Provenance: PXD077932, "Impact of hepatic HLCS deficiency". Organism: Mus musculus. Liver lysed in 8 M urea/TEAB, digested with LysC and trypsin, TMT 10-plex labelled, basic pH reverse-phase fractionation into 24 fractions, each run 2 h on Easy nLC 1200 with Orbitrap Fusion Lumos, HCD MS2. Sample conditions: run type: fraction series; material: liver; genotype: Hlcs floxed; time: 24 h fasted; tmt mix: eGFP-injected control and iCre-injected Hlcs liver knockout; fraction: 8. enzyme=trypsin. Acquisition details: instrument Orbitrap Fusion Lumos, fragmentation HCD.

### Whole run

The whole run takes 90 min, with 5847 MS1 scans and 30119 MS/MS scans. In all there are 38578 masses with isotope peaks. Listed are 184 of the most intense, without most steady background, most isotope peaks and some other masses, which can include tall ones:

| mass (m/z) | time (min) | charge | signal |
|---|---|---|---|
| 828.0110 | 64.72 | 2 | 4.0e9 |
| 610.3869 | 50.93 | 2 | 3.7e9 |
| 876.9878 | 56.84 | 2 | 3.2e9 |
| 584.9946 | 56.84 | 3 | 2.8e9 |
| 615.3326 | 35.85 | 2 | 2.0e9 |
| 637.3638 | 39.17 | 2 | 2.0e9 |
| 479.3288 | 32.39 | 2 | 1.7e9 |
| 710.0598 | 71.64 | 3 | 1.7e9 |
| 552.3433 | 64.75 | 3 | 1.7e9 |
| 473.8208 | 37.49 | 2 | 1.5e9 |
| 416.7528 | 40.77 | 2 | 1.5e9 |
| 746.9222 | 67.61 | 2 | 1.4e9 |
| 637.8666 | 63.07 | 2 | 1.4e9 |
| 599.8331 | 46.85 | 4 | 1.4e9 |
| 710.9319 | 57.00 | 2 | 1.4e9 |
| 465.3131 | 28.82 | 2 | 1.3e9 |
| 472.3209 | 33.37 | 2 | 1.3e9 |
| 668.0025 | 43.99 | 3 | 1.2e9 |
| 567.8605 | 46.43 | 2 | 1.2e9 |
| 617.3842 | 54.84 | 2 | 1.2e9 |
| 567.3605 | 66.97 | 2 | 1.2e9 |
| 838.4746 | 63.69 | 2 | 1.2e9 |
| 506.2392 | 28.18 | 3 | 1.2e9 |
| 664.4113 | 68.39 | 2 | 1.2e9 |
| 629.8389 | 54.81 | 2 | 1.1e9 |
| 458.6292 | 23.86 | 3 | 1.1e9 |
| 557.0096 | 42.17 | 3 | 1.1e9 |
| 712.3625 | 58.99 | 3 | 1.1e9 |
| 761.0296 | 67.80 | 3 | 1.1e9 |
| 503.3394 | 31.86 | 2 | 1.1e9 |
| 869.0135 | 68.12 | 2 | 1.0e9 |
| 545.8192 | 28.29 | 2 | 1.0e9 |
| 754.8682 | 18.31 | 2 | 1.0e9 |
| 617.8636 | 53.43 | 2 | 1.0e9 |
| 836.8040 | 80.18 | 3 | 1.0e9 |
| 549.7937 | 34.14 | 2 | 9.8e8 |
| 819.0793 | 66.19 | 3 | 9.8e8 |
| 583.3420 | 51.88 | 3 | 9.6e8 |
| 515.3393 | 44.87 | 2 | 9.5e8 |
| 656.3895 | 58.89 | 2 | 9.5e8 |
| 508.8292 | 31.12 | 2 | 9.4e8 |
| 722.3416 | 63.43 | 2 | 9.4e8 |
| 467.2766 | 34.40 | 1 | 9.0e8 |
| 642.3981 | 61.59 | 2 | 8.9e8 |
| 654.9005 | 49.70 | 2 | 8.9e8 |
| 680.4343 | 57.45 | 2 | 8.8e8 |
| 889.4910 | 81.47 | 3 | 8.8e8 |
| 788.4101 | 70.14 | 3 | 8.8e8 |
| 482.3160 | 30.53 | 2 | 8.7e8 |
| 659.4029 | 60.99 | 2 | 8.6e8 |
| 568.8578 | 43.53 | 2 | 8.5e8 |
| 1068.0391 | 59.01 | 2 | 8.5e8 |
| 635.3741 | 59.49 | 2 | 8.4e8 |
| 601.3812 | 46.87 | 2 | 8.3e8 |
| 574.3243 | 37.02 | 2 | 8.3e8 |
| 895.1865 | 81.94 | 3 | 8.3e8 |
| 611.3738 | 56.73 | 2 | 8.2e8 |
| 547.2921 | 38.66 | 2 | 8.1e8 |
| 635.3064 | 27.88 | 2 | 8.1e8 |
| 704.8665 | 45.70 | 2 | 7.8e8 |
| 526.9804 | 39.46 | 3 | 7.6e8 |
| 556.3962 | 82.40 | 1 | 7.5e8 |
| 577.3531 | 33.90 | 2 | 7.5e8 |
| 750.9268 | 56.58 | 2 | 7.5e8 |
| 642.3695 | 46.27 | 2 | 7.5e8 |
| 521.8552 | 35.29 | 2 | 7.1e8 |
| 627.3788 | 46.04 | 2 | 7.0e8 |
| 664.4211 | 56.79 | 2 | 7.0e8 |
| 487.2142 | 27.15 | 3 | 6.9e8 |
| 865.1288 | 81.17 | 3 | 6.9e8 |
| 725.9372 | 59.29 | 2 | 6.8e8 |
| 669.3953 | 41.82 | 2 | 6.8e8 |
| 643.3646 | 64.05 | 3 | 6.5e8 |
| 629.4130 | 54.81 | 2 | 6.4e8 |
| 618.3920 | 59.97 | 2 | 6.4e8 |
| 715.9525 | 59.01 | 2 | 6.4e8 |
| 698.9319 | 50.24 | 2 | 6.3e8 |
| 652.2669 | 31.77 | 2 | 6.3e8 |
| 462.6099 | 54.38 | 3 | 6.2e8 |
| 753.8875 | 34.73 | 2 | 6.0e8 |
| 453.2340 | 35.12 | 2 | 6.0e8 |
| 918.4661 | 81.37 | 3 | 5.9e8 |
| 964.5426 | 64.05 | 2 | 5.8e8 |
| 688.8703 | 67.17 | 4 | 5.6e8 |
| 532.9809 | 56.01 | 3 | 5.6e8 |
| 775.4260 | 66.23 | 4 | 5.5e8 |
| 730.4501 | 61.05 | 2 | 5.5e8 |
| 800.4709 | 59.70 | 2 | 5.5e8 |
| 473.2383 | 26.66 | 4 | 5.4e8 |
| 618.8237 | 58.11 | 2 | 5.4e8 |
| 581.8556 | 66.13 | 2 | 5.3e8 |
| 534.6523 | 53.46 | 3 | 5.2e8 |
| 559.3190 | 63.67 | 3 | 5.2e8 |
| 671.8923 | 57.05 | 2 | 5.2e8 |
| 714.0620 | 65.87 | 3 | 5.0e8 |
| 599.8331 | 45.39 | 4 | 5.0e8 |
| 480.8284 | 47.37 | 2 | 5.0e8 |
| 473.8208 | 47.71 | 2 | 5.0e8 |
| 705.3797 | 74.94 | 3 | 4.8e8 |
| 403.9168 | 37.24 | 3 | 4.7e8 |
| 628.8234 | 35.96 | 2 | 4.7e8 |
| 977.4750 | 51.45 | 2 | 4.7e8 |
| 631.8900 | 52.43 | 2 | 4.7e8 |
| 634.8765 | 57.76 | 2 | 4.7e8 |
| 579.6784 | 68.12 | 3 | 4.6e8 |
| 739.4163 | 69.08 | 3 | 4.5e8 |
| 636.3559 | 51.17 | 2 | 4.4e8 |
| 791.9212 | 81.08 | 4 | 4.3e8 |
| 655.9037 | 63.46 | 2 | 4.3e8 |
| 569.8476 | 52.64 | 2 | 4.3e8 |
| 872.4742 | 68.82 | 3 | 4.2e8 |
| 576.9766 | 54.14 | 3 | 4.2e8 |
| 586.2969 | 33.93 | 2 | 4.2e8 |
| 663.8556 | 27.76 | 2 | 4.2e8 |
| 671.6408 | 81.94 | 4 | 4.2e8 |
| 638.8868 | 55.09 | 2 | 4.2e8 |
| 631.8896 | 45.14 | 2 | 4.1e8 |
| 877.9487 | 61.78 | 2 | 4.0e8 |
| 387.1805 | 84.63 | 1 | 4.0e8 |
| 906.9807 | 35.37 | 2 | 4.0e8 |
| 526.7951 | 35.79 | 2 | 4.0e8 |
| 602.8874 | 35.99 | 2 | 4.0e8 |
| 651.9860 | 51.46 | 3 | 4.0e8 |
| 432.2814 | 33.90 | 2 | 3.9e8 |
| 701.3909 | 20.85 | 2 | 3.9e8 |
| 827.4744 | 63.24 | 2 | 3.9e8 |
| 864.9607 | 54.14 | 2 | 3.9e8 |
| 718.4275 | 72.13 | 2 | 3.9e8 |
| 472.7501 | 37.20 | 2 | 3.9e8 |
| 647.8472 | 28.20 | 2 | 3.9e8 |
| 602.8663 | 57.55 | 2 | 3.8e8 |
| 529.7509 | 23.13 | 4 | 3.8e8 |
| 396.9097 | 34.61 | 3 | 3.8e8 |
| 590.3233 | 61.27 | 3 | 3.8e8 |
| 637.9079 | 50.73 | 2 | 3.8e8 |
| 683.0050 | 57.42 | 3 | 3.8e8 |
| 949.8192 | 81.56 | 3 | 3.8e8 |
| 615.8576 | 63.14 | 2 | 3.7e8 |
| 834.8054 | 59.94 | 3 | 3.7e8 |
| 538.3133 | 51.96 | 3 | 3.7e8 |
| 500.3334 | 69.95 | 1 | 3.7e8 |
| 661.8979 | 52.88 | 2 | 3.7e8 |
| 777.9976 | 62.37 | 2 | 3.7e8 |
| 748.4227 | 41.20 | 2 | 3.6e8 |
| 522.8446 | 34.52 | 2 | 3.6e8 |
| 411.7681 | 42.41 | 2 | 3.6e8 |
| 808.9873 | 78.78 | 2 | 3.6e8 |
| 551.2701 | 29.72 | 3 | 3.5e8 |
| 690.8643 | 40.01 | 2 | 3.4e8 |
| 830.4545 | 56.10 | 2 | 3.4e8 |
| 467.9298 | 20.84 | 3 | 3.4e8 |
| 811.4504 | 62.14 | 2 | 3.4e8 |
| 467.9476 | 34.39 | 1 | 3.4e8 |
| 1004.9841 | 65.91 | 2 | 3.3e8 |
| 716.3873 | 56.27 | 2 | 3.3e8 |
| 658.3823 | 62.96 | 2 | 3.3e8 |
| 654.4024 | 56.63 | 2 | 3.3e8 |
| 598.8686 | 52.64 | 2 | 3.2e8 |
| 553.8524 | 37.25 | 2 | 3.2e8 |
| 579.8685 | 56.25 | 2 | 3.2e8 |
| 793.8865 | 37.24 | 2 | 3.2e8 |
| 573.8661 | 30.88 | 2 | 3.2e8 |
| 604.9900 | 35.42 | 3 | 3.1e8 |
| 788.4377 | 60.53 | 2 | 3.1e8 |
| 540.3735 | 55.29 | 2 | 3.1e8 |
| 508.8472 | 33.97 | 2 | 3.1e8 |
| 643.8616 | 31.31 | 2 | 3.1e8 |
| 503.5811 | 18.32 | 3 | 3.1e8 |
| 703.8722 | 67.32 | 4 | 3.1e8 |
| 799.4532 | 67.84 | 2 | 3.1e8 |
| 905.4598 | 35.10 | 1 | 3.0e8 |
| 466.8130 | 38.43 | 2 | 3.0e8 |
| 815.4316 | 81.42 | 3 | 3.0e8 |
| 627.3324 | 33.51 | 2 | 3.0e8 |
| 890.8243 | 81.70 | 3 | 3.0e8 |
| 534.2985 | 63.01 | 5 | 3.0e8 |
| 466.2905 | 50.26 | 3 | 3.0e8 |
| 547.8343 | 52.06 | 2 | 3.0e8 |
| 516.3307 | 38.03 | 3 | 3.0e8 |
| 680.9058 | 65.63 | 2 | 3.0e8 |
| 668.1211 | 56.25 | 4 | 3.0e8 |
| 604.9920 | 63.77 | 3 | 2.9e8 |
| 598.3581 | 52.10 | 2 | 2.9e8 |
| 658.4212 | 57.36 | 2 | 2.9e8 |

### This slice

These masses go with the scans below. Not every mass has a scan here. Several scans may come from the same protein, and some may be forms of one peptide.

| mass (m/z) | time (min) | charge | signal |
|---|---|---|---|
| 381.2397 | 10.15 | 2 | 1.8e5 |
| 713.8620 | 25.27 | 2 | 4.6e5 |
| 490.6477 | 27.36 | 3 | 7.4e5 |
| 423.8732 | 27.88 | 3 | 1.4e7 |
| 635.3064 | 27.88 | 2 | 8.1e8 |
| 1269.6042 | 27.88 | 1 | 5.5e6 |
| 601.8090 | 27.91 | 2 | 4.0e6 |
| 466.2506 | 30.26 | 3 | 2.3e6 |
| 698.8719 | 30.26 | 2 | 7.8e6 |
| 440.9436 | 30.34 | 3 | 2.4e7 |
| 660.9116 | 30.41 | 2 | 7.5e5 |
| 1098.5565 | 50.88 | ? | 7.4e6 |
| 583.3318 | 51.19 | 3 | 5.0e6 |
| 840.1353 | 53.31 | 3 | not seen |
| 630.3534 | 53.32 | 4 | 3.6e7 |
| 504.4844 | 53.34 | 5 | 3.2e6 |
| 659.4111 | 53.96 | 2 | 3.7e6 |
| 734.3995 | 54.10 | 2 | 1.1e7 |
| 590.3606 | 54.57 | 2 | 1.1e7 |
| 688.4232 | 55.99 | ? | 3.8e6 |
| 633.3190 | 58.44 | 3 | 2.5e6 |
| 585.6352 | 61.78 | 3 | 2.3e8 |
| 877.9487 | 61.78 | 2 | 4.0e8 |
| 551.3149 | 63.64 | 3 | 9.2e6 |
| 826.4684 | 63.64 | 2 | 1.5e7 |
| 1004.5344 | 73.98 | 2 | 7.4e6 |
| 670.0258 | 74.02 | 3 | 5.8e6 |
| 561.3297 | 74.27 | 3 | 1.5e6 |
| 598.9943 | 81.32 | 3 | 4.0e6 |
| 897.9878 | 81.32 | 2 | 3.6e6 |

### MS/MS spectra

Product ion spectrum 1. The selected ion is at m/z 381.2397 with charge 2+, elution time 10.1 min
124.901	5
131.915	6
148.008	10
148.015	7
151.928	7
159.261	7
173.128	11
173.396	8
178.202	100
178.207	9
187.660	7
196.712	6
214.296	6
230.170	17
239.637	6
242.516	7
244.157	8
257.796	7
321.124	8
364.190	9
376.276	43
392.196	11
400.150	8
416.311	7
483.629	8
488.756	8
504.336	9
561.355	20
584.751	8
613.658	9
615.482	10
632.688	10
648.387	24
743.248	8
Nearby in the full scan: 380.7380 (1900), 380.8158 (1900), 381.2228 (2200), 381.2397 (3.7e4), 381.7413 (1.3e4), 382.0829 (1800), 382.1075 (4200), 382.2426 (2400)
Rank 1: no confident match

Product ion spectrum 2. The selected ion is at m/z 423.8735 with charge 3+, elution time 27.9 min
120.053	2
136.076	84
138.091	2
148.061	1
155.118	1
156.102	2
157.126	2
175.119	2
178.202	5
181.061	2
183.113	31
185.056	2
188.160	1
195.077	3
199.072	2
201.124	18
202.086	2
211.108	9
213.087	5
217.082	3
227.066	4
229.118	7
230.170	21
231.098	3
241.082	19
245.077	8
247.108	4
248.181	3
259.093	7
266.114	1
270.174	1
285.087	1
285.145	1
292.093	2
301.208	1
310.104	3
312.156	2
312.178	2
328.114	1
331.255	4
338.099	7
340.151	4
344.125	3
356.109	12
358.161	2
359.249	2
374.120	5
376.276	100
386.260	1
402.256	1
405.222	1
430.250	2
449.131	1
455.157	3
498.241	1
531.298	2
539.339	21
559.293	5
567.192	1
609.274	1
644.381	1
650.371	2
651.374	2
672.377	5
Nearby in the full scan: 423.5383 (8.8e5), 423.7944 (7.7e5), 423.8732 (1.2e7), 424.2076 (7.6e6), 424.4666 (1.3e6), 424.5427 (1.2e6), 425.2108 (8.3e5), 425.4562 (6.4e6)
Rank 1: EVEEDEYK[+229.1629] (confidence 90%)
From: Endoplasmin (Hsp90b1, P08113)
Ion assignments:
- 136.076: immonium Y
- 201.124: a2
- 211.108: b2-H2O
- 217.082: int. ED-CO
- 227.066: int. ED-H2O
- 229.118: b2
- 230.170: tag ion
- 231.098: int. EE-CO
- 241.082: int. EE-H2O
- 245.077: int. ED
- 259.093: int. EE
- 270.174: y2++
- 340.151: b3-H2O
- 356.109: int. EED-H2O
- 358.161: b3
- 359.249: y1-NH3
- 374.120: int. EED
- 376.276: y1
- 539.339: y2
- 650.371: y3-H2O

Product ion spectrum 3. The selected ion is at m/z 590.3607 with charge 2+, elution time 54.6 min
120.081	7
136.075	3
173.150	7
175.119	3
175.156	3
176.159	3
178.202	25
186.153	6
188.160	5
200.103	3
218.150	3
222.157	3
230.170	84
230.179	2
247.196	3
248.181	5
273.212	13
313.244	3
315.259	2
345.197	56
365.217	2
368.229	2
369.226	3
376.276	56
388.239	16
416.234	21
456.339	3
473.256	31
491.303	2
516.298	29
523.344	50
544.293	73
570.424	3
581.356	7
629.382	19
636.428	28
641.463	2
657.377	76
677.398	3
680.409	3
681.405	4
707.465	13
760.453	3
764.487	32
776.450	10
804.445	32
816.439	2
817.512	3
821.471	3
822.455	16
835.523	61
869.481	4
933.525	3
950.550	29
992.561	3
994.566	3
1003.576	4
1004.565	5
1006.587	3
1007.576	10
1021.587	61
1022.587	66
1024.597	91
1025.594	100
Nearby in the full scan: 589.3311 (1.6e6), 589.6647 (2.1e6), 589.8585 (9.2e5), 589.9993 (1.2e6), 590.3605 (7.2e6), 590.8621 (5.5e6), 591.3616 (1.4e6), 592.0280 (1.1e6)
Rank 1: [+229.1629]-DAGALFK[+229.1629] (confidence 99%)
From: Caspase-7 (Casp7, P97864)
Ion assignments:
- 120.081: immonium F
- 200.103: int. AGA
- 230.170: tag ion
- 345.197: b1
- 376.276: y1
- 388.239: a2
- 416.234: b2
- 473.256: b3
- 516.298: a4
- 523.344: y2
- 544.293: b4
- 581.356: parent-H2O++
- 629.382: a5
- 636.428: y3
- 657.377: b5
- 707.465: y4
- 764.487: y5
- 776.450: a6
- 804.445: b6
- 835.523: y6

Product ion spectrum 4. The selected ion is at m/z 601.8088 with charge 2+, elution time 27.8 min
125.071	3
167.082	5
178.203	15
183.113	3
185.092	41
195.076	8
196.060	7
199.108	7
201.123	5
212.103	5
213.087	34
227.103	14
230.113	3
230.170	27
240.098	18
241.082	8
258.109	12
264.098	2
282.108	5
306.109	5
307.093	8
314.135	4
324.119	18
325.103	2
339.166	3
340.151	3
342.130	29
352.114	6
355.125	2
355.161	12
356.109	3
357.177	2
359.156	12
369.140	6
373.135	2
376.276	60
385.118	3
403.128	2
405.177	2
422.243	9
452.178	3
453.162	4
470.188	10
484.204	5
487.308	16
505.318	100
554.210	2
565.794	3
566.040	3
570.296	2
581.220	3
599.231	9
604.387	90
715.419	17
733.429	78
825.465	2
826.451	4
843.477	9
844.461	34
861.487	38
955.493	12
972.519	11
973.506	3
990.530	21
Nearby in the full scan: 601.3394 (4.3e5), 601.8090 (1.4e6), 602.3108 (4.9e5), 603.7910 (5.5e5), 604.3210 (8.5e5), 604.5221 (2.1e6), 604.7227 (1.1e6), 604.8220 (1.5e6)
Rank 1: DPEQEVEK[+229.1629] (confidence 99%)
From: Serrate RNA effector molecule homolog (Srrt, Q99MR6)
Ion assignments:
- 185.092: a2
- 195.076: b2-H2O
- 199.108: int. PE-CO
- 213.087: b2
- 227.103: int. PE
- 230.113: int. EQ-CO
- 230.170: tag ion
- 240.098: int. EQ-H2O
- 258.109: int. EQ
- 314.135: a3
- 324.119: b3-H2O
- 339.166: int. QEV-H2O
- 342.130: b3
- 355.161: int. PEQ
- 357.177: int. QEV
- 376.276: y1
- 422.243: y5-H2O++
- 452.178: b4-H2O
- 453.162: b4-NH3
- 470.188: b4
- 484.204: int. PEQE
- 487.308: y2-H2O
- 505.318: y2
- 581.220: b5-H2O
- 599.231: b5
- 604.387: y3
- 715.419: y4-H2O
- 733.429: y4
- 843.477: y5-H2O
- 844.461: y5-NH3
- 861.487: y5
- 972.519: y6-H2O
- 973.506: y6-NH3
- 990.530: y6

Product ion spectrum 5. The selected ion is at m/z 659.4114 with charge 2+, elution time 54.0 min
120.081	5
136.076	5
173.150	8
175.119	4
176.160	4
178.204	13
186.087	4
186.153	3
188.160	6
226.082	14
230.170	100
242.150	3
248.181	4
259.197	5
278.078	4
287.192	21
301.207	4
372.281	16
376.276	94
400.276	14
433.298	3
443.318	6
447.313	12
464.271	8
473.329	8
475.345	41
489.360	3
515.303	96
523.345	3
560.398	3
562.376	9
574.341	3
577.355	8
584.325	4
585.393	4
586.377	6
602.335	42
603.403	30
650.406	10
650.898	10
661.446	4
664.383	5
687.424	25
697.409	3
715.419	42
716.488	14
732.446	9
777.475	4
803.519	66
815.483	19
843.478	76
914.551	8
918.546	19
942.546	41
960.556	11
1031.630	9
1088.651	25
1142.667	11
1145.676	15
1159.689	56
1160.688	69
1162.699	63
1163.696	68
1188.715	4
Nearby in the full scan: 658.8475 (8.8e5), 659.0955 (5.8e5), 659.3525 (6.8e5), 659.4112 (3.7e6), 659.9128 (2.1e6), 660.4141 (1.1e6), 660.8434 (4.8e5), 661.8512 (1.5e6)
Rank 1: [+229.1629]-GLDSLQVK[+229.1629] (confidence 99%)
From: Protein FAM185A (Fam185a, Q7TPD2)
Ion assignments:
- 230.170: tag ion
- 242.150: int. LQ
- 259.197: a1
- 287.192: b1
- 372.281: a2
- 376.276: y1
- 400.276: b2
- 475.345: y2
- 515.303: b3
- 574.341: a4
- 584.325: b4-H2O
- 585.393: y3-H2O
- 586.377: y3-NH3
- 602.335: b4
- 603.403: y3
- 650.406: parent-H2O++
- 650.898: parent-NH3++
- 687.424: a5
- 697.409: b5-H2O
- 715.419: b5
- 716.488: y4
- 803.519: y5
- 815.483: a6
- 843.478: b6
- 914.551: a7
- 918.546: y6
- 942.546: b7
- 1031.630: y7

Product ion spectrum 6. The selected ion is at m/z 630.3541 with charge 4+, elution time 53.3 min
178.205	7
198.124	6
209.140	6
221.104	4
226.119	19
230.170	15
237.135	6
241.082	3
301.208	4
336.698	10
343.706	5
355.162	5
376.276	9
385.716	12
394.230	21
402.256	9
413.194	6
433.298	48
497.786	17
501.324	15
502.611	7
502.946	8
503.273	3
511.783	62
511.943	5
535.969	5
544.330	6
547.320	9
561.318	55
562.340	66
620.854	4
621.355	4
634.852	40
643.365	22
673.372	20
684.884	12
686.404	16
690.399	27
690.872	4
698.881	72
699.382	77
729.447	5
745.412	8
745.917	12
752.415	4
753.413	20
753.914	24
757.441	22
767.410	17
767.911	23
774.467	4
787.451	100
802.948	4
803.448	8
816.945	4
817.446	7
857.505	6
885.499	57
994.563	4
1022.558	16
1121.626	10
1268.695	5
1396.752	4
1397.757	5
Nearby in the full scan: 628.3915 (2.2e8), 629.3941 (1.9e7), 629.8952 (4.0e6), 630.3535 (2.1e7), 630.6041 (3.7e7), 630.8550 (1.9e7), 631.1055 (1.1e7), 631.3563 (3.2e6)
Rank 1: [+229.1629]-ATVQGAQHVFQHVVPQEGK[+229.1629] (confidence 99%)
From: Bleomycin hydrolase (Blmh, Q8R016)
Ion assignments:
- 198.124: int. PQ-CO
- 209.140: int. HV-CO
- 226.119: int. PQ
- 230.170: tag ion
- 237.135: int. HV
- 301.208: b1
- 336.698: y4-H2O++
- 355.162: int. PQE
- 376.276: y1
- 385.716: y5-NH3++
- 394.230: y5++
- 402.256: b2
- 413.194: int. FQH
- 433.298: y2
- 501.324: b3
- 503.273: b8-NH3++
- 511.783: b8++
- 511.943: b12+++
- 544.330: y3-H2O
- 561.318: b9++
- 562.340: y3
- 634.852: b10++
- 686.404: b5
- 690.399: y4
- 690.872: y10-NH3++
- 698.881: b11++
- 699.382: b11++ M+1
- 729.447: a6
- 757.441: b6
- 767.410: b12++
- 767.911: b12++ M+1
- 787.451: y5
- 816.945: b13++
- 817.446: b13++ M+1
- 857.505: a7
- 885.499: b7
- 994.563: a8
- 1022.558: b8
- 1121.626: b9
- 1268.695: b10
- 1396.752: b11
- 1397.757: b11 M+1

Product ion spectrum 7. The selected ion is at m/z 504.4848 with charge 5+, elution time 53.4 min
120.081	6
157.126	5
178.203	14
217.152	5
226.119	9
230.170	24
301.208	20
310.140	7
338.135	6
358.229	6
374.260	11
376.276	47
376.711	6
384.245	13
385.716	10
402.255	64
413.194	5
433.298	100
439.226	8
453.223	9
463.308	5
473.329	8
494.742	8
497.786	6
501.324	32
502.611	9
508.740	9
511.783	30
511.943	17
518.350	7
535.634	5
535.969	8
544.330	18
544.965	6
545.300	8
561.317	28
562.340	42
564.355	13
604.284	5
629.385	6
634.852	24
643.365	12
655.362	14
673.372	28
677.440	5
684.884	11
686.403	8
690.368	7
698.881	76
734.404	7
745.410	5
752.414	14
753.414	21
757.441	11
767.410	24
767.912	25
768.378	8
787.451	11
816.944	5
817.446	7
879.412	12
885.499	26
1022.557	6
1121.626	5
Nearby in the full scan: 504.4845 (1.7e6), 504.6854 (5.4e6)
The same neutral mass as scan 6, in a different charge state and at about the same time. Shared peaks include that scan's b11++, b12++, b12+++, b13++, y1, y2, y3 and y5.
Rank 1: [+229.1629]-ATVQGAQHVFQHVVPQEGK[+229.1629] (confidence 99%)
From: Bleomycin hydrolase (Blmh, Q8R016)
Ion assignments:
- 120.081: immonium F
- 217.152: y2++
- 226.119: int. PQ
- 230.170: tag ion
- 301.208: b1
- 374.260: a2
- 376.276: y1
- 384.245: b2-H2O
- 385.716: y5-NH3++
- 402.255: b2
- 413.194: int. FQH
- 433.298: y2
- 473.329: a3
- 501.324: b3
- 511.783: b8++
- 511.943: b12+++
- 544.330: y3-H2O
- 544.965: b13+++
- 545.300: y12+++
- 561.317: b9++
- 562.340: y3
- 629.385: b4
- 634.852: b10++
- 686.403: b5
- 690.368: b11-NH3++
- 698.881: b11++
- 757.441: b6
- 767.410: b12++
- 767.912: b12++ M+1
- 787.451: y5
- 816.944: b13++
- 817.446: b13++ M+1
- 885.499: b7
- 1022.557: b8
- 1121.626: b9

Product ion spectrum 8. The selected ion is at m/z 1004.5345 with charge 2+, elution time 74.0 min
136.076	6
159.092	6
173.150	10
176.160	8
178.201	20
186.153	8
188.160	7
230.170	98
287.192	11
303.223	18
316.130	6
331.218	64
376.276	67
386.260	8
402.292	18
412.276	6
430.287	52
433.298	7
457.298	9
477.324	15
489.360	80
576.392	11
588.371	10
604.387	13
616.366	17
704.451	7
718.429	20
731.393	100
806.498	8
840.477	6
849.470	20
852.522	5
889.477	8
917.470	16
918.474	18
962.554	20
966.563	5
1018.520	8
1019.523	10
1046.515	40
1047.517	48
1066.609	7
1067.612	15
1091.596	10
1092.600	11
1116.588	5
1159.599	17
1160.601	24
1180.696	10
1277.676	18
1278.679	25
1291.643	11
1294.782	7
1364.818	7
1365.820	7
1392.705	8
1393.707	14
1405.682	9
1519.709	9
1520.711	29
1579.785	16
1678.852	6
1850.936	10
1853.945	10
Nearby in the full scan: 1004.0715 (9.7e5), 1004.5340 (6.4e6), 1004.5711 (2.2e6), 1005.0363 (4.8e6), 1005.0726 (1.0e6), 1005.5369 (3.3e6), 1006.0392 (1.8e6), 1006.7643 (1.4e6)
Rank 1: [+229.1629]-TVWDWELMNDIK[+229.1629] (confidence 99%)
From: Endoplasmin (Hsp90b1, P08113)
Ion assignments:
- 159.092: immonium W
- 230.170: tag ion
- 303.223: a1
- 316.130: int. WE
- 331.218: b1
- 376.276: y1
- 402.292: a2
- 412.276: b2-H2O
- 430.287: b2
- 489.360: y2
- 588.371: a3
- 604.387: y3
- 616.366: b3
- 718.429: y4
- 731.393: b4
- 849.470: y5
- 889.477: a5
- 917.470: b5
- 918.474: b5 M+1
- 962.554: y6
- 1018.520: a6
- 1046.515: b6
- 1047.517: b6 M+1
- 1091.596: y7
- 1092.600: y7 M+1
- 1159.599: b7
- 1160.601: b7 M+1
- 1277.676: y8
- 1278.679: y8 M+1
- 1392.705: y9
- 1519.709: b10

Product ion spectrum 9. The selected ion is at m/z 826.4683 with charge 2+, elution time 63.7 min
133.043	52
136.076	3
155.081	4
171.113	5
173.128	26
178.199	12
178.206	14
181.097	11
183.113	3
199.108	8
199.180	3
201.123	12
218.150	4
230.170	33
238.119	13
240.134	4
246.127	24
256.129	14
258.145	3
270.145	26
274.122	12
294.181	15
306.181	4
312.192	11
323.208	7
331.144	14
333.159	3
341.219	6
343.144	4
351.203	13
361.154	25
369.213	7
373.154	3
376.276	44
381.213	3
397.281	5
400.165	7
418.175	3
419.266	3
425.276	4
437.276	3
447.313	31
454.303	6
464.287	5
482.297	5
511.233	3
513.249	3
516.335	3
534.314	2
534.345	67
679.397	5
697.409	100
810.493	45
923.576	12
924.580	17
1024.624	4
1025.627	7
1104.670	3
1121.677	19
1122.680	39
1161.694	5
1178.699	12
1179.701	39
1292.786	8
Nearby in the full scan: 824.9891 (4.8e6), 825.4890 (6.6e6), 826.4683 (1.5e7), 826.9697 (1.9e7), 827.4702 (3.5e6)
Rank 1: SLC[+57.0215]LGPTLIYSAK[+229.1629] (confidence 99%)
From: Succinate dehydrogenase cytochrome b560 subunit, mitochondrial (Sdhc, Q9CZB0)
Ion assignments:
- 133.043: immonium C(cam)
- 136.076: immonium Y
- 155.081: int. GP
- 171.113: int. LG
- 173.128: a2
- 181.097: int. PT-H2O
- 183.113: b2-H2O
- 199.108: int. PT
- 201.123: b2
- 230.170: tag ion
- 238.119: int. GPT-H2O
- 246.127: int. LC[+57.0215]-CO
- 256.129: int. GPT
- 274.122: int. LC[+57.0215]
- 294.181: int. PTL-H2O
- 312.192: int. PTL
- 331.144: int. C[+57.0215]LG
- 333.159: a3
- 343.144: b3-H2O
- 361.154: b3
- 369.213: int. LGPT
- 376.276: y1
- 425.276: int. PTLI
- 447.313: y2
- 513.249: b5-H2O
- 516.335: y3-H2O
- 534.345: y3
- 679.397: y4-H2O
- 697.409: y4
- 810.493: y5
- 923.576: y6
- 1024.624: y7
- 1121.677: y8
- 1178.699: y9

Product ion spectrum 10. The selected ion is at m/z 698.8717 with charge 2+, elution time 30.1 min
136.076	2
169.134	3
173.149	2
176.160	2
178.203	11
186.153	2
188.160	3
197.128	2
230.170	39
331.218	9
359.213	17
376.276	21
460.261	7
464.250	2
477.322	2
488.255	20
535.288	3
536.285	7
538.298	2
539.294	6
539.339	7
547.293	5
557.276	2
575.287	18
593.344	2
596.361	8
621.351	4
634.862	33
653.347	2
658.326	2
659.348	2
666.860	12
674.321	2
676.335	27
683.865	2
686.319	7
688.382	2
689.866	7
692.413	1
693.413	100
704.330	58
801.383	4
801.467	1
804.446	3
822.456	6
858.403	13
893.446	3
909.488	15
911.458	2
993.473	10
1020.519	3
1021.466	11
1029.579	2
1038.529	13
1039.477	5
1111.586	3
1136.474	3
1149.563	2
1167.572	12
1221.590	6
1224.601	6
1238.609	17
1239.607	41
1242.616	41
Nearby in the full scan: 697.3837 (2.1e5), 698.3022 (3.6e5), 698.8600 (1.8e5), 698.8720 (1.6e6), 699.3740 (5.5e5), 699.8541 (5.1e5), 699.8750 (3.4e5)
Rank 1: [+229.1629]-EESEPGYK[+229.1629] (confidence 99%)
From: Glutamine--tRNA ligase (Qars1, Q8BML9)
Ion assignments:
- 136.076: immonium Y
- 230.170: tag ion
- 331.218: a1
- 359.213: b1
- 376.276: y1
- 460.261: a2
- 488.255: b2
- 539.339: y2
- 547.293: a3
- 557.276: b3-H2O
- 575.287: b3
- 596.361: y3
- 676.335: a4
- 686.319: b4-H2O
- 689.866: parent-H2O++
- 693.413: y4
- 704.330: b4
- 801.383: b5
- 804.446: y5-H2O
- 822.456: y5
- 858.403: b6
- 909.488: y6
- 993.473: a7
- 1020.519: y7-H2O
- 1021.466: b7
- 1038.529: y7

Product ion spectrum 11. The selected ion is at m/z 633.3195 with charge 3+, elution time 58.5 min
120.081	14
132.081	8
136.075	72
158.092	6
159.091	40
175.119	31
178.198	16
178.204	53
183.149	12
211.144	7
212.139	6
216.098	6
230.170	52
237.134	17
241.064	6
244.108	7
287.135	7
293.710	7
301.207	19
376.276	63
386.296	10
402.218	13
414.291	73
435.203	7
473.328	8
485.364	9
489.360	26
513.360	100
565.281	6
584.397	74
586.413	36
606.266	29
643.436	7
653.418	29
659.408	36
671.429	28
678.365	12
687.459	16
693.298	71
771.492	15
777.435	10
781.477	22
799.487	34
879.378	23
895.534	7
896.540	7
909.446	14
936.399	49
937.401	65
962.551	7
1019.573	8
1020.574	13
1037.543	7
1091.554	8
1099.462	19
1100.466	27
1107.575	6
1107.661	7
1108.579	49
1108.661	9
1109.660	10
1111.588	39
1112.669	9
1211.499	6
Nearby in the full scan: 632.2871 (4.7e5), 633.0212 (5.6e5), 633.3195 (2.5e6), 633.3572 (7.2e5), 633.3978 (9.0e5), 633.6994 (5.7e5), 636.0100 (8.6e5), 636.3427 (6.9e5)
Rank 1: [+229.1629]-ALVASQYGWSGNMER (confidence 99%)
From: Endoplasmin (Hsp90b1, P08113)
Ion assignments:
- 136.075: immonium Y
- 158.092: y1-NH3
- 159.091: immonium W
- 175.119: y1
- 216.098: int. SQ
- 230.170: tag ion
- 244.108: int. GW
- 287.135: y2-NH3
- 301.207: b1
- 386.296: a2
- 414.291: b2
- 435.203: y3
- 485.364: a3
- 513.360: b3
- 584.397: b4
- 606.266: y5
- 643.436: a5
- 653.418: b5-H2O
- 671.429: b5
- 693.298: y6
- 771.492: a6
- 781.477: b6-H2O
- 799.487: b6
- 879.378: y7
- 936.399: y8
- 962.551: b7
- 1019.573: b8
- 1099.462: y9

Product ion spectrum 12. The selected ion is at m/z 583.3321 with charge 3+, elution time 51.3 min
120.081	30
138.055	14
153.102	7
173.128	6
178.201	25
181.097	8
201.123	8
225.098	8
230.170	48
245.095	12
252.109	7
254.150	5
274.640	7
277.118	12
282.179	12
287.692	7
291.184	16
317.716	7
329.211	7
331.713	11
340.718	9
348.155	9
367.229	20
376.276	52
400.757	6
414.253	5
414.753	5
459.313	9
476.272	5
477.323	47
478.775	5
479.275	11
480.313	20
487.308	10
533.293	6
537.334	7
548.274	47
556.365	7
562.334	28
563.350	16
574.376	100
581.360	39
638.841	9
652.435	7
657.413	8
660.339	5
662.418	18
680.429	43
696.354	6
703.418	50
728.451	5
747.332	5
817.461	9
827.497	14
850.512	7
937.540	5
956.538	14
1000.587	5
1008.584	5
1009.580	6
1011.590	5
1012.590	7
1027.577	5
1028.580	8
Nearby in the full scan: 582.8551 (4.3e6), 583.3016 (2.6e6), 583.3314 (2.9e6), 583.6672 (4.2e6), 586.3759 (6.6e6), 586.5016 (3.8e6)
Rank 1: [+229.1629]-HLTVFEAM[+15.9949]PTK[+229.1629] (confidence 99%)
From: Inhibitor of carbonic anhydrase (Inhca, Q9DBD0)
Ion assignments:
- 120.081: immonium F
- 173.128: int. TV-CO
- 201.123: int. TV
- 230.170: tag ion
- 245.095: int. M[+15.9949]P
- 277.118: int. FE
- 282.179: b3-H2O++
- 287.692: y3++
- 291.184: b3++
- 331.713: b4-H2O++
- 340.718: b4++
- 348.155: int. FEA
- 367.229: b1
- 376.276: y1
- 414.253: b5++
- 414.753: b5++ M+1
- 459.313: y2-H2O
- 477.323: y2
- 478.775: b6++
- 480.313: b2
- 556.365: y3-H2O
- 563.350: b3-H2O
- 574.376: y3
- 581.360: b3
- 652.435: a4
- 657.413: y4-CH4SO
- 662.418: b4-H2O
- 680.429: b4
- 728.451: y5-CH4SO
- 827.497: b5
- 956.538: b6
- 1027.577: b7

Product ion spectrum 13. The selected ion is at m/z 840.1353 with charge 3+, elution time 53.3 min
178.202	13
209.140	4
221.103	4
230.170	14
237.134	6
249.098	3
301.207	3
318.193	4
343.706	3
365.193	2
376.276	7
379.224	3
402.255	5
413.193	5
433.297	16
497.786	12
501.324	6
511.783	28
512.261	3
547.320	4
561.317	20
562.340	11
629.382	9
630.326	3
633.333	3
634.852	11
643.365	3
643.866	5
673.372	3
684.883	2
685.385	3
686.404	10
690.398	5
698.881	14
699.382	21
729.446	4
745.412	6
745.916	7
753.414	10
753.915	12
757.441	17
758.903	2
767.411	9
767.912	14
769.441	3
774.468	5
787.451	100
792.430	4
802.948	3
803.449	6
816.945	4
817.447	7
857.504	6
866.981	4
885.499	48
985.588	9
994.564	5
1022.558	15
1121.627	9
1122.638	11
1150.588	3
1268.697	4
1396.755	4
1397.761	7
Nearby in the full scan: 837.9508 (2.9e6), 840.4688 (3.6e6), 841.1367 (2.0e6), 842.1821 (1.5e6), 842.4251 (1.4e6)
Same neutral mass as scan 6, at another charge and at about the same time. The peaks in common include that scan's b11++, b12++, b13++, y1, y2, y3, y4 and y5.
Rank 1: [+229.1629]-ATVQGAQHVFQHVVPQEGK[+229.1629] (confidence 99%)
From: Bleomycin hydrolase (Blmh, Q8R016)
Ion assignments:
- 209.140: int. HV-CO
- 230.170: tag ion
- 237.134: int. HV
- 301.207: b1
- 365.193: int. QHV
- 376.276: y1
- 402.255: b2
- 413.193: int. FQH
- 433.297: y2
- 501.324: b3
- 511.783: b8++
- 512.261: int. QHVF
- 561.317: b9++
- 562.340: y3
- 629.382: b4
- 634.852: b10++
- 673.372: y4-NH3
- 686.404: b5
- 690.398: y4
- 698.881: b11++
- 699.382: b11++ M+1
- 729.446: a6
- 757.441: b6
- 758.903: b12-NH3++
- 767.411: b12++
- 767.912: b12++ M+1
- 769.441: y5-H2O
- 787.451: y5
- 816.945: b13++
- 817.447: y12++
- 857.504: a7
- 885.499: b7
- 985.588: y7
- 994.564: a8
- 1022.558: b8
- 1121.627: b9
- 1122.638: y8
- 1268.697: b10
- 1396.755: b11

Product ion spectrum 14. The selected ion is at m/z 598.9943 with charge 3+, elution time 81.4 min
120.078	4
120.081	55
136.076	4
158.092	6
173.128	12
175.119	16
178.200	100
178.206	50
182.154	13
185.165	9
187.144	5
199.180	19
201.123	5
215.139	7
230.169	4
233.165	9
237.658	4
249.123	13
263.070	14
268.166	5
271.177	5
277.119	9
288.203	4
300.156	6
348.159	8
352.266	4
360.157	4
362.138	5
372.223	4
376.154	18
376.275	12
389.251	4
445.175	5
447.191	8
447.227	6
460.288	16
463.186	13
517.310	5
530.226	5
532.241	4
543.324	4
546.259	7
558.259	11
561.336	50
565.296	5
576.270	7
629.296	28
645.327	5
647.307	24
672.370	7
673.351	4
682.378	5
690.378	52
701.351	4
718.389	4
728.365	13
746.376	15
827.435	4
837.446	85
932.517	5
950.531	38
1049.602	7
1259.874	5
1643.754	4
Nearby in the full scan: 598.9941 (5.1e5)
Rank 1: TVM[+15.9949]DLAVVLFETATLR (confidence 99%)
From: Endoplasmin (Hsp90b1, P08113)
Ion assignments:
- 120.081: immonium F
- 158.092: y1-NH3
- 173.128: a2
- 175.119: y1
- 187.144: int. TL-CO
- 201.123: b2
- 215.139: int. TL
- 249.123: int. FE-CO
- 263.070: int. M[+15.9949]D
- 271.177: y2-NH3
- 277.119: int. FE
- 288.203: y2
- 300.156: int. DLA
- 348.159: b3
- 362.138: int. VM[+15.9949]D
- 372.223: y3-NH3
- 376.154: int. M[+15.9949]DL
- 389.251: y3
- 445.175: b4-H2O
- 447.191: int. M[+15.9949]DLA
- 460.288: y4
- 463.186: b4
- 543.324: y5-H2O
- 558.259: b5-H2O
- 561.336: y5
- 576.270: b5
- 629.296: b6-H2O
- 647.307: b6
- 672.370: y6-H2O
- 673.351: y6-NH3
- 682.378: b7-CH4SO
- 690.378: y6
- 728.365: b7-H2O
- 746.376: b7
- 827.435: b8-H2O
- 837.446: y7
- 932.517: y8-H2O
- 950.531: y8
- 1049.602: y9

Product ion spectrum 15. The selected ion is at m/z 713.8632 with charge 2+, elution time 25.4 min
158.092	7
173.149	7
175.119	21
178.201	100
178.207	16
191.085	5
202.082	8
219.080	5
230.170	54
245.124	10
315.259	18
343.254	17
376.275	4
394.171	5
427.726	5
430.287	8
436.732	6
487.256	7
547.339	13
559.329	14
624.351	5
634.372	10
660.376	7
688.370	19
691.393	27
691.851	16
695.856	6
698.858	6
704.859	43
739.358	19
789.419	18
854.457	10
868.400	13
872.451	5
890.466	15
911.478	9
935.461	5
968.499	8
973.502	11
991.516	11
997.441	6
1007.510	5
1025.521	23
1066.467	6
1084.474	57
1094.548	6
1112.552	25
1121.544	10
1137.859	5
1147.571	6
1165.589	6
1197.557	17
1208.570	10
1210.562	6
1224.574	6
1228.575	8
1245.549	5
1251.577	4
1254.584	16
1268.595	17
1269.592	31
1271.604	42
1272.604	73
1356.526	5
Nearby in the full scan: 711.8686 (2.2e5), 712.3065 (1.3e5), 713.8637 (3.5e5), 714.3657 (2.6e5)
Rank 1: [+229.1629]-LSEETTTSSSR (confidence 99%)
From: Pre-mRNA-splicing factor CWC22 homolog (Cwc22, Q8C5N3)
Ion assignments:
- 158.092: y1-NH3
- 175.119: y1
- 230.170: tag ion
- 245.124: y2-NH3
- 315.259: a1
- 343.254: b1
- 430.287: b2
- 559.329: b3
- 660.376: a4
- 688.370: b4
- 704.859: parent-H2O++
- 739.358: y7
- 789.419: b5
- 868.400: y8
- 872.451: b6-H2O
- 890.466: b6
- 973.502: b7-H2O
- 991.516: b7
- 997.441: y9
- 1066.467: y10-H2O
- 1084.474: y10
- 1147.571: b9-H2O

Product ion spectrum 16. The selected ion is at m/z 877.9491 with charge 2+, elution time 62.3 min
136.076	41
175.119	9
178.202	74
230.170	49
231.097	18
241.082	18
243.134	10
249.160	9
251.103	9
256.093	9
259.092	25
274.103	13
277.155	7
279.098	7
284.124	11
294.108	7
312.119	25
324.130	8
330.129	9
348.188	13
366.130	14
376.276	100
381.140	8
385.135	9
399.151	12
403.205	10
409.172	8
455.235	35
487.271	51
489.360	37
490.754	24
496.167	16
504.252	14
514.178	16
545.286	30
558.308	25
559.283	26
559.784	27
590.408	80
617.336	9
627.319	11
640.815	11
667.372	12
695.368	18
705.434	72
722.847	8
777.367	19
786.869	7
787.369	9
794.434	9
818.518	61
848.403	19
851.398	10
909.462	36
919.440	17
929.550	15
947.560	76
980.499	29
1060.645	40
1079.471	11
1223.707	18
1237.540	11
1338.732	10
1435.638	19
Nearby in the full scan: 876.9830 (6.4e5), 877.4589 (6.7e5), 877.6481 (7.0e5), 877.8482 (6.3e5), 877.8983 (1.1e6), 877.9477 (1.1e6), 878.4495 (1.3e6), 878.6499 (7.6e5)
Rank 1: EEASDYLELDTIK[+229.1629] (confidence 99%)
From: Endoplasmin (Hsp90b1, P08113)
Ion assignments:
- 136.076: immonium Y
- 230.170: tag ion
- 231.097: a2
- 241.082: b2-H2O
- 243.134: int. LE
- 249.160: int. YL-CO
- 251.103: int. DY-CO
- 256.093: int. ASD-H2O
- 259.092: b2
- 274.103: int. ASD
- 277.155: int. YL
- 279.098: int. DY
- 312.119: b3-H2O
- 330.129: b3
- 366.130: int. SDY
- 376.276: y1
- 399.151: b4-H2O
- 489.360: y2
- 514.178: b5-H2O
- 590.408: y3
- 705.434: y4
- 818.518: y5
- 929.550: y6-H2O
- 947.560: y6
- 1060.645: y7
- 1223.707: y8
- 1338.732: y9

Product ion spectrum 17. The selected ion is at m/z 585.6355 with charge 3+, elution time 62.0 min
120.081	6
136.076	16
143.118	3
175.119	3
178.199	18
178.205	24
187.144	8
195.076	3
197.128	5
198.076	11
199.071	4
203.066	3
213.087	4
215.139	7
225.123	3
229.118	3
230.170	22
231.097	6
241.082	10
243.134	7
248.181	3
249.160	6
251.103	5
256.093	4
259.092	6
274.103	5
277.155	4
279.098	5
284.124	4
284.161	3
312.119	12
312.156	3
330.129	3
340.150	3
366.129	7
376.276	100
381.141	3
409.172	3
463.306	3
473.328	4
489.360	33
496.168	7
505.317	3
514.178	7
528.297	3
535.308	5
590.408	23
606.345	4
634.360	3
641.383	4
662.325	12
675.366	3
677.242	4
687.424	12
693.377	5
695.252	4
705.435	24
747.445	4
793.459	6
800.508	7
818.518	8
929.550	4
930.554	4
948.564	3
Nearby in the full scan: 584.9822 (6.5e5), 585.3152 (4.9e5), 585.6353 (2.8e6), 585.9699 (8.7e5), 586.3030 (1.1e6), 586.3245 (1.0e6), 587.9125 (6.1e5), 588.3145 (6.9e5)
Same neutral mass as scan 16, at another charge and at about the same time. Recurring here: that scan's b2, b3, y1, y2, y3, y4 and y5.
Rank 1: EEASDYLELDTIK[+229.1629] (confidence 99%)
From: Endoplasmin (Hsp90b1, P08113)
Ion assignments:
- 136.076: immonium Y
- 187.144: int. TI-CO
- 197.128: int. TI-H2O
- 203.066: int. SD
- 215.139: int. TI
- 225.123: int. LE-H2O
- 229.118: int. LD
- 230.170: tag ion
- 231.097: a2
- 241.082: b2-H2O
- 243.134: int. LE
- 249.160: int. YL-CO
- 251.103: int. DY-CO
- 256.093: int. ASD-H2O
- 259.092: b2
- 274.103: int. ASD
- 277.155: int. YL
- 279.098: int. DY
- 312.119: b3-H2O
- 330.129: b3
- 366.129: int. SDY
- 376.276: y1
- 489.360: y2
- 514.178: b5-H2O
- 590.408: y3
- 677.242: b6-H2O
- 687.424: y4-H2O
- 695.252: b6
- 705.435: y4
- 800.508: y5-H2O
- 818.518: y5
- 929.550: y6-H2O
- 930.554: y6-H2O M+1

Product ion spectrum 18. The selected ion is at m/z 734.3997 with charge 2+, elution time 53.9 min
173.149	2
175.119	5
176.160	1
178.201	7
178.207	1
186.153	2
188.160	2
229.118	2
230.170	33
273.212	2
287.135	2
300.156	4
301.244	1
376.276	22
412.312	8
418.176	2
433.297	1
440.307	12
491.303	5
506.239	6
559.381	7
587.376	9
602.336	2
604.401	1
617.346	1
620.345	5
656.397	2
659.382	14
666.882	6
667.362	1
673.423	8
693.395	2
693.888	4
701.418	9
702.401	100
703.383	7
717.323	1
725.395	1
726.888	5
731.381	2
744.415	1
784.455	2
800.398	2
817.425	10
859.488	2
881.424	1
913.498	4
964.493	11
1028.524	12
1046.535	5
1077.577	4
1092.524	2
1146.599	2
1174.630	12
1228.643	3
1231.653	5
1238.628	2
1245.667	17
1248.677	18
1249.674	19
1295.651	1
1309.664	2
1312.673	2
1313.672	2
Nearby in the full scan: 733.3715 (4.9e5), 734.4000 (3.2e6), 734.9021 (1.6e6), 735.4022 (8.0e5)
Rank 1: [+229.1629]-PLFNM[+15.9949]EDK[+229.1629] (confidence 99%)
From: Bleomycin hydrolase (Blmh, Q8R016)
Ion assignments:
- 230.170: tag ion
- 376.276: y1
- 412.312: a2
- 440.307: b2
- 491.303: y2
- 506.239: y6-NH3++
- 559.381: a3
- 587.376: b3
- 602.336: y3-H2O
- 620.345: y3
- 673.423: a4
- 701.418: b4
- 702.401: parent-CH4SO++
- 703.383: y4-CH4SO
- 725.395: parent-H2O++
- 784.455: b5-CH4SO
- 817.425: y5-CH4SO
- 881.424: y5
- 913.498: b6-CH4SO
- 964.493: y6-CH4SO
- 1028.524: b7-CH4SO
- 1077.577: y7-CH4SO
- 1092.524: b7

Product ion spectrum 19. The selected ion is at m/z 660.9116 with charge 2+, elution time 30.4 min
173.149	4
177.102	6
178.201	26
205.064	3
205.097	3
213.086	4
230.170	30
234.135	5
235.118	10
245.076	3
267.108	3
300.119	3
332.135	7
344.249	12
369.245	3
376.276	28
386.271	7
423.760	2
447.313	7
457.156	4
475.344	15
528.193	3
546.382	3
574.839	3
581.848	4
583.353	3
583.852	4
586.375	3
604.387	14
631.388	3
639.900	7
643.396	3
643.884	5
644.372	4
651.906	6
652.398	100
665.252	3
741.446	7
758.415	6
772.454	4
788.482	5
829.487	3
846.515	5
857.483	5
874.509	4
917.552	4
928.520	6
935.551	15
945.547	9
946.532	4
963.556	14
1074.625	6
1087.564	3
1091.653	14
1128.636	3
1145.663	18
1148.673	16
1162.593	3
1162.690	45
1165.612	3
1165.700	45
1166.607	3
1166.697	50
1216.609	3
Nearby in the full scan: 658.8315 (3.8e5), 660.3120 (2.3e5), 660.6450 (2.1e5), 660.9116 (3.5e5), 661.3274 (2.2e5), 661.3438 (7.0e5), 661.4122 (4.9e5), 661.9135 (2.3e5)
Rank 1: [+229.1629]-RFQNVAK[+229.1629] (confidence 95%)
From: Endoplasmin (Hsp90b1, P08113)
Ion assignments:
- 230.170: tag ion
- 376.276: y1
- 386.271: b1
- 447.313: y2
- 546.382: y3
- 644.372: b3-NH3
- 651.906: parent-H2O++
- 652.398: parent-NH3++
- 758.415: b4-NH3
- 788.482: y5
- 846.515: a5
- 857.483: b5-NH3
- 874.509: b5
- 917.552: a6
- 928.520: b6-NH3
- 935.551: y6
- 945.547: b6

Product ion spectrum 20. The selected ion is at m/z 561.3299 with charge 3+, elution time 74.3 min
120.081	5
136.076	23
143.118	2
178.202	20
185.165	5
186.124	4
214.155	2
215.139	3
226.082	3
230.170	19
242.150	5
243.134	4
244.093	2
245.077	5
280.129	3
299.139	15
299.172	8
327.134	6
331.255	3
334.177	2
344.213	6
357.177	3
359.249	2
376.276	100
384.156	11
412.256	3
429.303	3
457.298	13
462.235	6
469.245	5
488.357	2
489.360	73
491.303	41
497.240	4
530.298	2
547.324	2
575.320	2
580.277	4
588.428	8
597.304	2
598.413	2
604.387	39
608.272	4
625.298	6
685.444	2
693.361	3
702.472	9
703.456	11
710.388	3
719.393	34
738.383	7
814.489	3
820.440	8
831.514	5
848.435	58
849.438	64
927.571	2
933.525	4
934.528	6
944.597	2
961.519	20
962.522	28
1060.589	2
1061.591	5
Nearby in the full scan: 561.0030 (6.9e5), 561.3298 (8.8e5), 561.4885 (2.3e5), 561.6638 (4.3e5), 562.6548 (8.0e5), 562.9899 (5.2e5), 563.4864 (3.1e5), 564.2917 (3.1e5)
Rank 1: YYGLQILENVIK[+229.1629] (confidence 99%)
From: Exportin-1 (Xpo1, Q6P5F9)
Ion assignments:
- 136.076: immonium Y
- 230.170: tag ion
- 299.139: a2
- 299.172: int. GLQ
- 327.134: b2
- 334.177: int. YGL
- 357.177: int. LEN
- 359.249: y1-NH3
- 376.276: y1
- 384.156: b3
- 412.256: int. GLQI
- 462.235: int. YGLQ
- 469.245: a4
- 489.360: y2
- 497.240: b4
- 588.428: y3
- 597.304: a5
- 608.272: b5-NH3
- 625.298: b5
- 685.444: y4-NH3
- 702.472: y4
- 710.388: a6
- 738.383: b6
- 814.489: y5-NH3
- 831.514: y5
- 927.571: y6-NH3
- 944.597: y6

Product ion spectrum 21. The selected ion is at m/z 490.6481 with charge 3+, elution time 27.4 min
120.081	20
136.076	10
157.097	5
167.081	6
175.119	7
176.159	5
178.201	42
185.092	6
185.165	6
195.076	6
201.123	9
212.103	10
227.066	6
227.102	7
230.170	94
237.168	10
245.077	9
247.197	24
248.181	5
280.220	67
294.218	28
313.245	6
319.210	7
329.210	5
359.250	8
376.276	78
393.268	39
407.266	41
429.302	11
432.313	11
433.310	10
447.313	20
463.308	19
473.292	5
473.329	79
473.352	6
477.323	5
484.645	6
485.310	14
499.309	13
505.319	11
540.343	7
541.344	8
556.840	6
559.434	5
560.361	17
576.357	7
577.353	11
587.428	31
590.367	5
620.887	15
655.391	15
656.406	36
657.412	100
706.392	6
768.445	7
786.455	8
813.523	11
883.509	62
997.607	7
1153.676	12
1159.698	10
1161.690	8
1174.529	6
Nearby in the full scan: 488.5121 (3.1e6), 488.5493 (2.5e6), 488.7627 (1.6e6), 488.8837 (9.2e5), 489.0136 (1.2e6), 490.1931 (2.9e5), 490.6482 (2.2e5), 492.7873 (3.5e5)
Rank 1: [+229.1629]-K[+229.1629]PEPSPK[+229.1629] (confidence 99%)
From: Isoform 2 of Cadherin-related family member 5 (Cdhr5, Q8VHF2-2) (or a close relative)
Ion assignments:
- 157.097: int. PS-CO
- 167.081: int. PS-H2O
- 185.092: int. PS
- 227.102: int. PE
- 230.170: tag ion
- 237.168: y2++
- 294.218: b1++
- 329.210: y4++
- 359.250: y1-NH3
- 376.276: y1
- 407.266: b3++
- 473.329: y2
- 484.645: parent-H2O+++
- 499.309: b5++
- 559.434: a1
- 560.361: y3
- 587.428: b1
- 657.412: y4
- 768.445: y5-H2O
- 786.455: y5
- 813.523: b3
- 883.509: y6
- 997.607: b5

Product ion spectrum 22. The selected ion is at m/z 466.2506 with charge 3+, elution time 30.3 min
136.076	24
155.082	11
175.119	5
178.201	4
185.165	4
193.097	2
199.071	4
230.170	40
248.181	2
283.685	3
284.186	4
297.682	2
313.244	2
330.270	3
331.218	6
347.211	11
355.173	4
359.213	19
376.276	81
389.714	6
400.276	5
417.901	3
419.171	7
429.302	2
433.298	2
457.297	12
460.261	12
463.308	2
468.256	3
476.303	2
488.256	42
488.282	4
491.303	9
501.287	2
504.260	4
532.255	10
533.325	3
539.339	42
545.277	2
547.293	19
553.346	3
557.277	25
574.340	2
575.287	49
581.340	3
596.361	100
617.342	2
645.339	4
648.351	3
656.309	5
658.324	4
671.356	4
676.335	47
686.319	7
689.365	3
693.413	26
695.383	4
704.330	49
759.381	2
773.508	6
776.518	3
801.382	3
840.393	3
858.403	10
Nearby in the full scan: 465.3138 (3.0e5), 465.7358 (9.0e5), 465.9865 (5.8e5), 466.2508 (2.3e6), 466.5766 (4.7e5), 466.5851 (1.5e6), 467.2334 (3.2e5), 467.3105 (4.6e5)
The same neutral mass as scan 10, at another charge and at about the same time. Shared peaks include that scan's b3, b4, b5, b6, y1, y2, y3 and y4.
Rank 1: [+229.1629]-EESEPGYK[+229.1629] (confidence 99%)
From: Glutamine--tRNA ligase (Qars1, Q8BML9)
Ion assignments:
- 136.076: immonium Y
- 155.082: int. PG
- 230.170: tag ion
- 331.218: a1
- 347.211: y4++
- 359.213: b1
- 376.276: y1
- 460.261: a2
- 488.256: b2
- 539.339: y2
- 547.293: a3
- 557.277: b3-H2O
- 575.287: b3
- 596.361: y3
- 676.335: a4
- 686.319: b4-H2O
- 693.413: y4
- 704.330: b4
- 801.382: b5
- 840.393: b6-H2O
- 858.403: b6

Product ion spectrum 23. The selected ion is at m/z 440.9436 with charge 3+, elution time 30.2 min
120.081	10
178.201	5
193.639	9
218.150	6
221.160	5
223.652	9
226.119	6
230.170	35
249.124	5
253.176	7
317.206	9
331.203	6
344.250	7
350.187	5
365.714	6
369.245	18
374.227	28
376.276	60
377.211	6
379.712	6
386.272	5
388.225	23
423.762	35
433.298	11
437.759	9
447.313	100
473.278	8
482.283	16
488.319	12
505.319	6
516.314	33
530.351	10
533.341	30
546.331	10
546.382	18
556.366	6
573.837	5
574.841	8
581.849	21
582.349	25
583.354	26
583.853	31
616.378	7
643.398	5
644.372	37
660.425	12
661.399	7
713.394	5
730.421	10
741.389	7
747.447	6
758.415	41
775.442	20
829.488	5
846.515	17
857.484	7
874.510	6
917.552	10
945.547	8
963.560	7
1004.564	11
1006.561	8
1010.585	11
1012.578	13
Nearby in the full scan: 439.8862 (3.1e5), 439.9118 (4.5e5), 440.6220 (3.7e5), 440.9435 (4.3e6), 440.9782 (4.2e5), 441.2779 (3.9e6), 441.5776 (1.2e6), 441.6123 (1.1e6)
The same neutral mass as scan 19, at another charge and at about the same time. The peaks in common include scan 19's b1, b5, b6, y1, y2 and y3.
Rank 1: [+229.1629]-RFQNVAK[+229.1629] (confidence 99%)
From: Endoplasmin (Hsp90b1, P08113)
Ion assignments:
- 120.081: immonium F
- 193.639: b1++
- 230.170: tag ion
- 331.203: b3++
- 376.276: y1
- 379.712: b4-NH3++
- 386.272: b1
- 388.225: b4++
- 437.759: b5++
- 447.313: y2
- 473.278: b6++
- 516.314: b2-NH3
- 533.341: b2
- 546.382: y3
- 644.372: b3-NH3
- 660.425: y4
- 661.399: b3
- 747.447: a4
- 758.415: b4-NH3
- 775.442: b4
- 846.515: a5
- 857.484: b5-NH3
- 874.510: b5
- 917.552: a6
- 945.547: b6

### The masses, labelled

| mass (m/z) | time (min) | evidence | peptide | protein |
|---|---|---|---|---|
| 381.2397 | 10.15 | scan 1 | unlabelled | - |
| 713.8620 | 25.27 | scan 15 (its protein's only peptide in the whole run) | [+229.1629]-LSEETTTSSSR | Cwc22 (rests on one peptide) |
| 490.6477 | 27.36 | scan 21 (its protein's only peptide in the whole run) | [+229.1629]-K[+229.1629]PEPSPK[+229.1629] | Cdhr5 (or a close relative) (rests on one peptide) |
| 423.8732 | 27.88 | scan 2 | EVEEDEYK[+229.1629] | Hsp90b1 |
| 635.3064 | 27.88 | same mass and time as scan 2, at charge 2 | EVEEDEYK[+229.1629] | Hsp90b1 |
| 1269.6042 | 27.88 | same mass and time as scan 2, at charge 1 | EVEEDEYK[+229.1629] | Hsp90b1 |
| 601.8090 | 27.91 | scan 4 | DPEQEVEK[+229.1629] | Srrt |
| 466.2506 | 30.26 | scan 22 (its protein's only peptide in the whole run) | [+229.1629]-EESEPGYK[+229.1629] | Qars1 (rests on one peptide) |
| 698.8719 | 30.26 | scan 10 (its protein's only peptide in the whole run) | [+229.1629]-EESEPGYK[+229.1629] | Qars1 (rests on one peptide) |
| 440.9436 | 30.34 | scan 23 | [+229.1629]-RFQNVAK[+229.1629] | Hsp90b1 |
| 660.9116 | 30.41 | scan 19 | [+229.1629]-RFQNVAK[+229.1629] | Hsp90b1 |
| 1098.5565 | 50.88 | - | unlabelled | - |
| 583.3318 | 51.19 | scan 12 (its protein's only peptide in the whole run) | [+229.1629]-HLTVFEAM[+15.9949]PTK[+229.1629] | Inhca (rests on one peptide) |
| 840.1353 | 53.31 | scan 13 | [+229.1629]-ATVQGAQHVFQHVVPQEGK[+229.1629] | Blmh |
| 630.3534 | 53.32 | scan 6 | [+229.1629]-ATVQGAQHVFQHVVPQEGK[+229.1629] | Blmh |
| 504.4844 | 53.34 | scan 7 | [+229.1629]-ATVQGAQHVFQHVVPQEGK[+229.1629] | Blmh |
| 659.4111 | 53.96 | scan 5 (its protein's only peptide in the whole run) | [+229.1629]-GLDSLQVK[+229.1629] | Fam185a (rests on one peptide) |
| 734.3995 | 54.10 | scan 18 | [+229.1629]-PLFNM[+15.9949]EDK[+229.1629] | Blmh |
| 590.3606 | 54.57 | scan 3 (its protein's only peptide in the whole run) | [+229.1629]-DAGALFK[+229.1629] | Casp7 (rests on one peptide) |
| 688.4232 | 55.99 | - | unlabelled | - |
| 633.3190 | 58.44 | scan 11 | [+229.1629]-ALVASQYGWSGNMER | Hsp90b1 |
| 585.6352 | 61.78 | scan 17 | EEASDYLELDTIK[+229.1629] | Hsp90b1 |
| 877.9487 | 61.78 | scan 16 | EEASDYLELDTIK[+229.1629] | Hsp90b1 |
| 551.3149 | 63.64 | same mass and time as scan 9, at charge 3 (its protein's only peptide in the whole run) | SLC[+57.0215]LGPTLIYSAK[+229.1629] | Sdhc (rests on one peptide) |
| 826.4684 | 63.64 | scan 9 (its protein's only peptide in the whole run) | SLC[+57.0215]LGPTLIYSAK[+229.1629] | Sdhc (rests on one peptide) |
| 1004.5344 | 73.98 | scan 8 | [+229.1629]-TVWDWELMNDIK[+229.1629] | Hsp90b1 |
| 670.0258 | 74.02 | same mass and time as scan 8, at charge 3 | [+229.1629]-TVWDWELMNDIK[+229.1629] | Hsp90b1 |
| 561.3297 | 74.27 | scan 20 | YYGLQILENVIK[+229.1629] | Xpo1 |
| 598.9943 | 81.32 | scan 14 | TVM[+15.9949]DLAVVLFETATLR | Hsp90b1 |
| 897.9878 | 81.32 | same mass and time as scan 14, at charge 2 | TVM[+15.9949]DLAVVLFETATLR | Hsp90b1 |

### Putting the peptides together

- Scans 2, 8, 11, 14, 16, 17, 19 and 23: 6 peptides of Endoplasmin (Hsp90b1, P08113). These scans cover residues 253-265, 329-340, 349-356, 587-593, 646-660 and 709-724 of its 802 residues.
- Scans 6, 7, 13 and 18: 2 peptides of Bleomycin hydrolase (Blmh, Q8R016). These scans cover residues 44-62 and 260-267 of its 455 residues.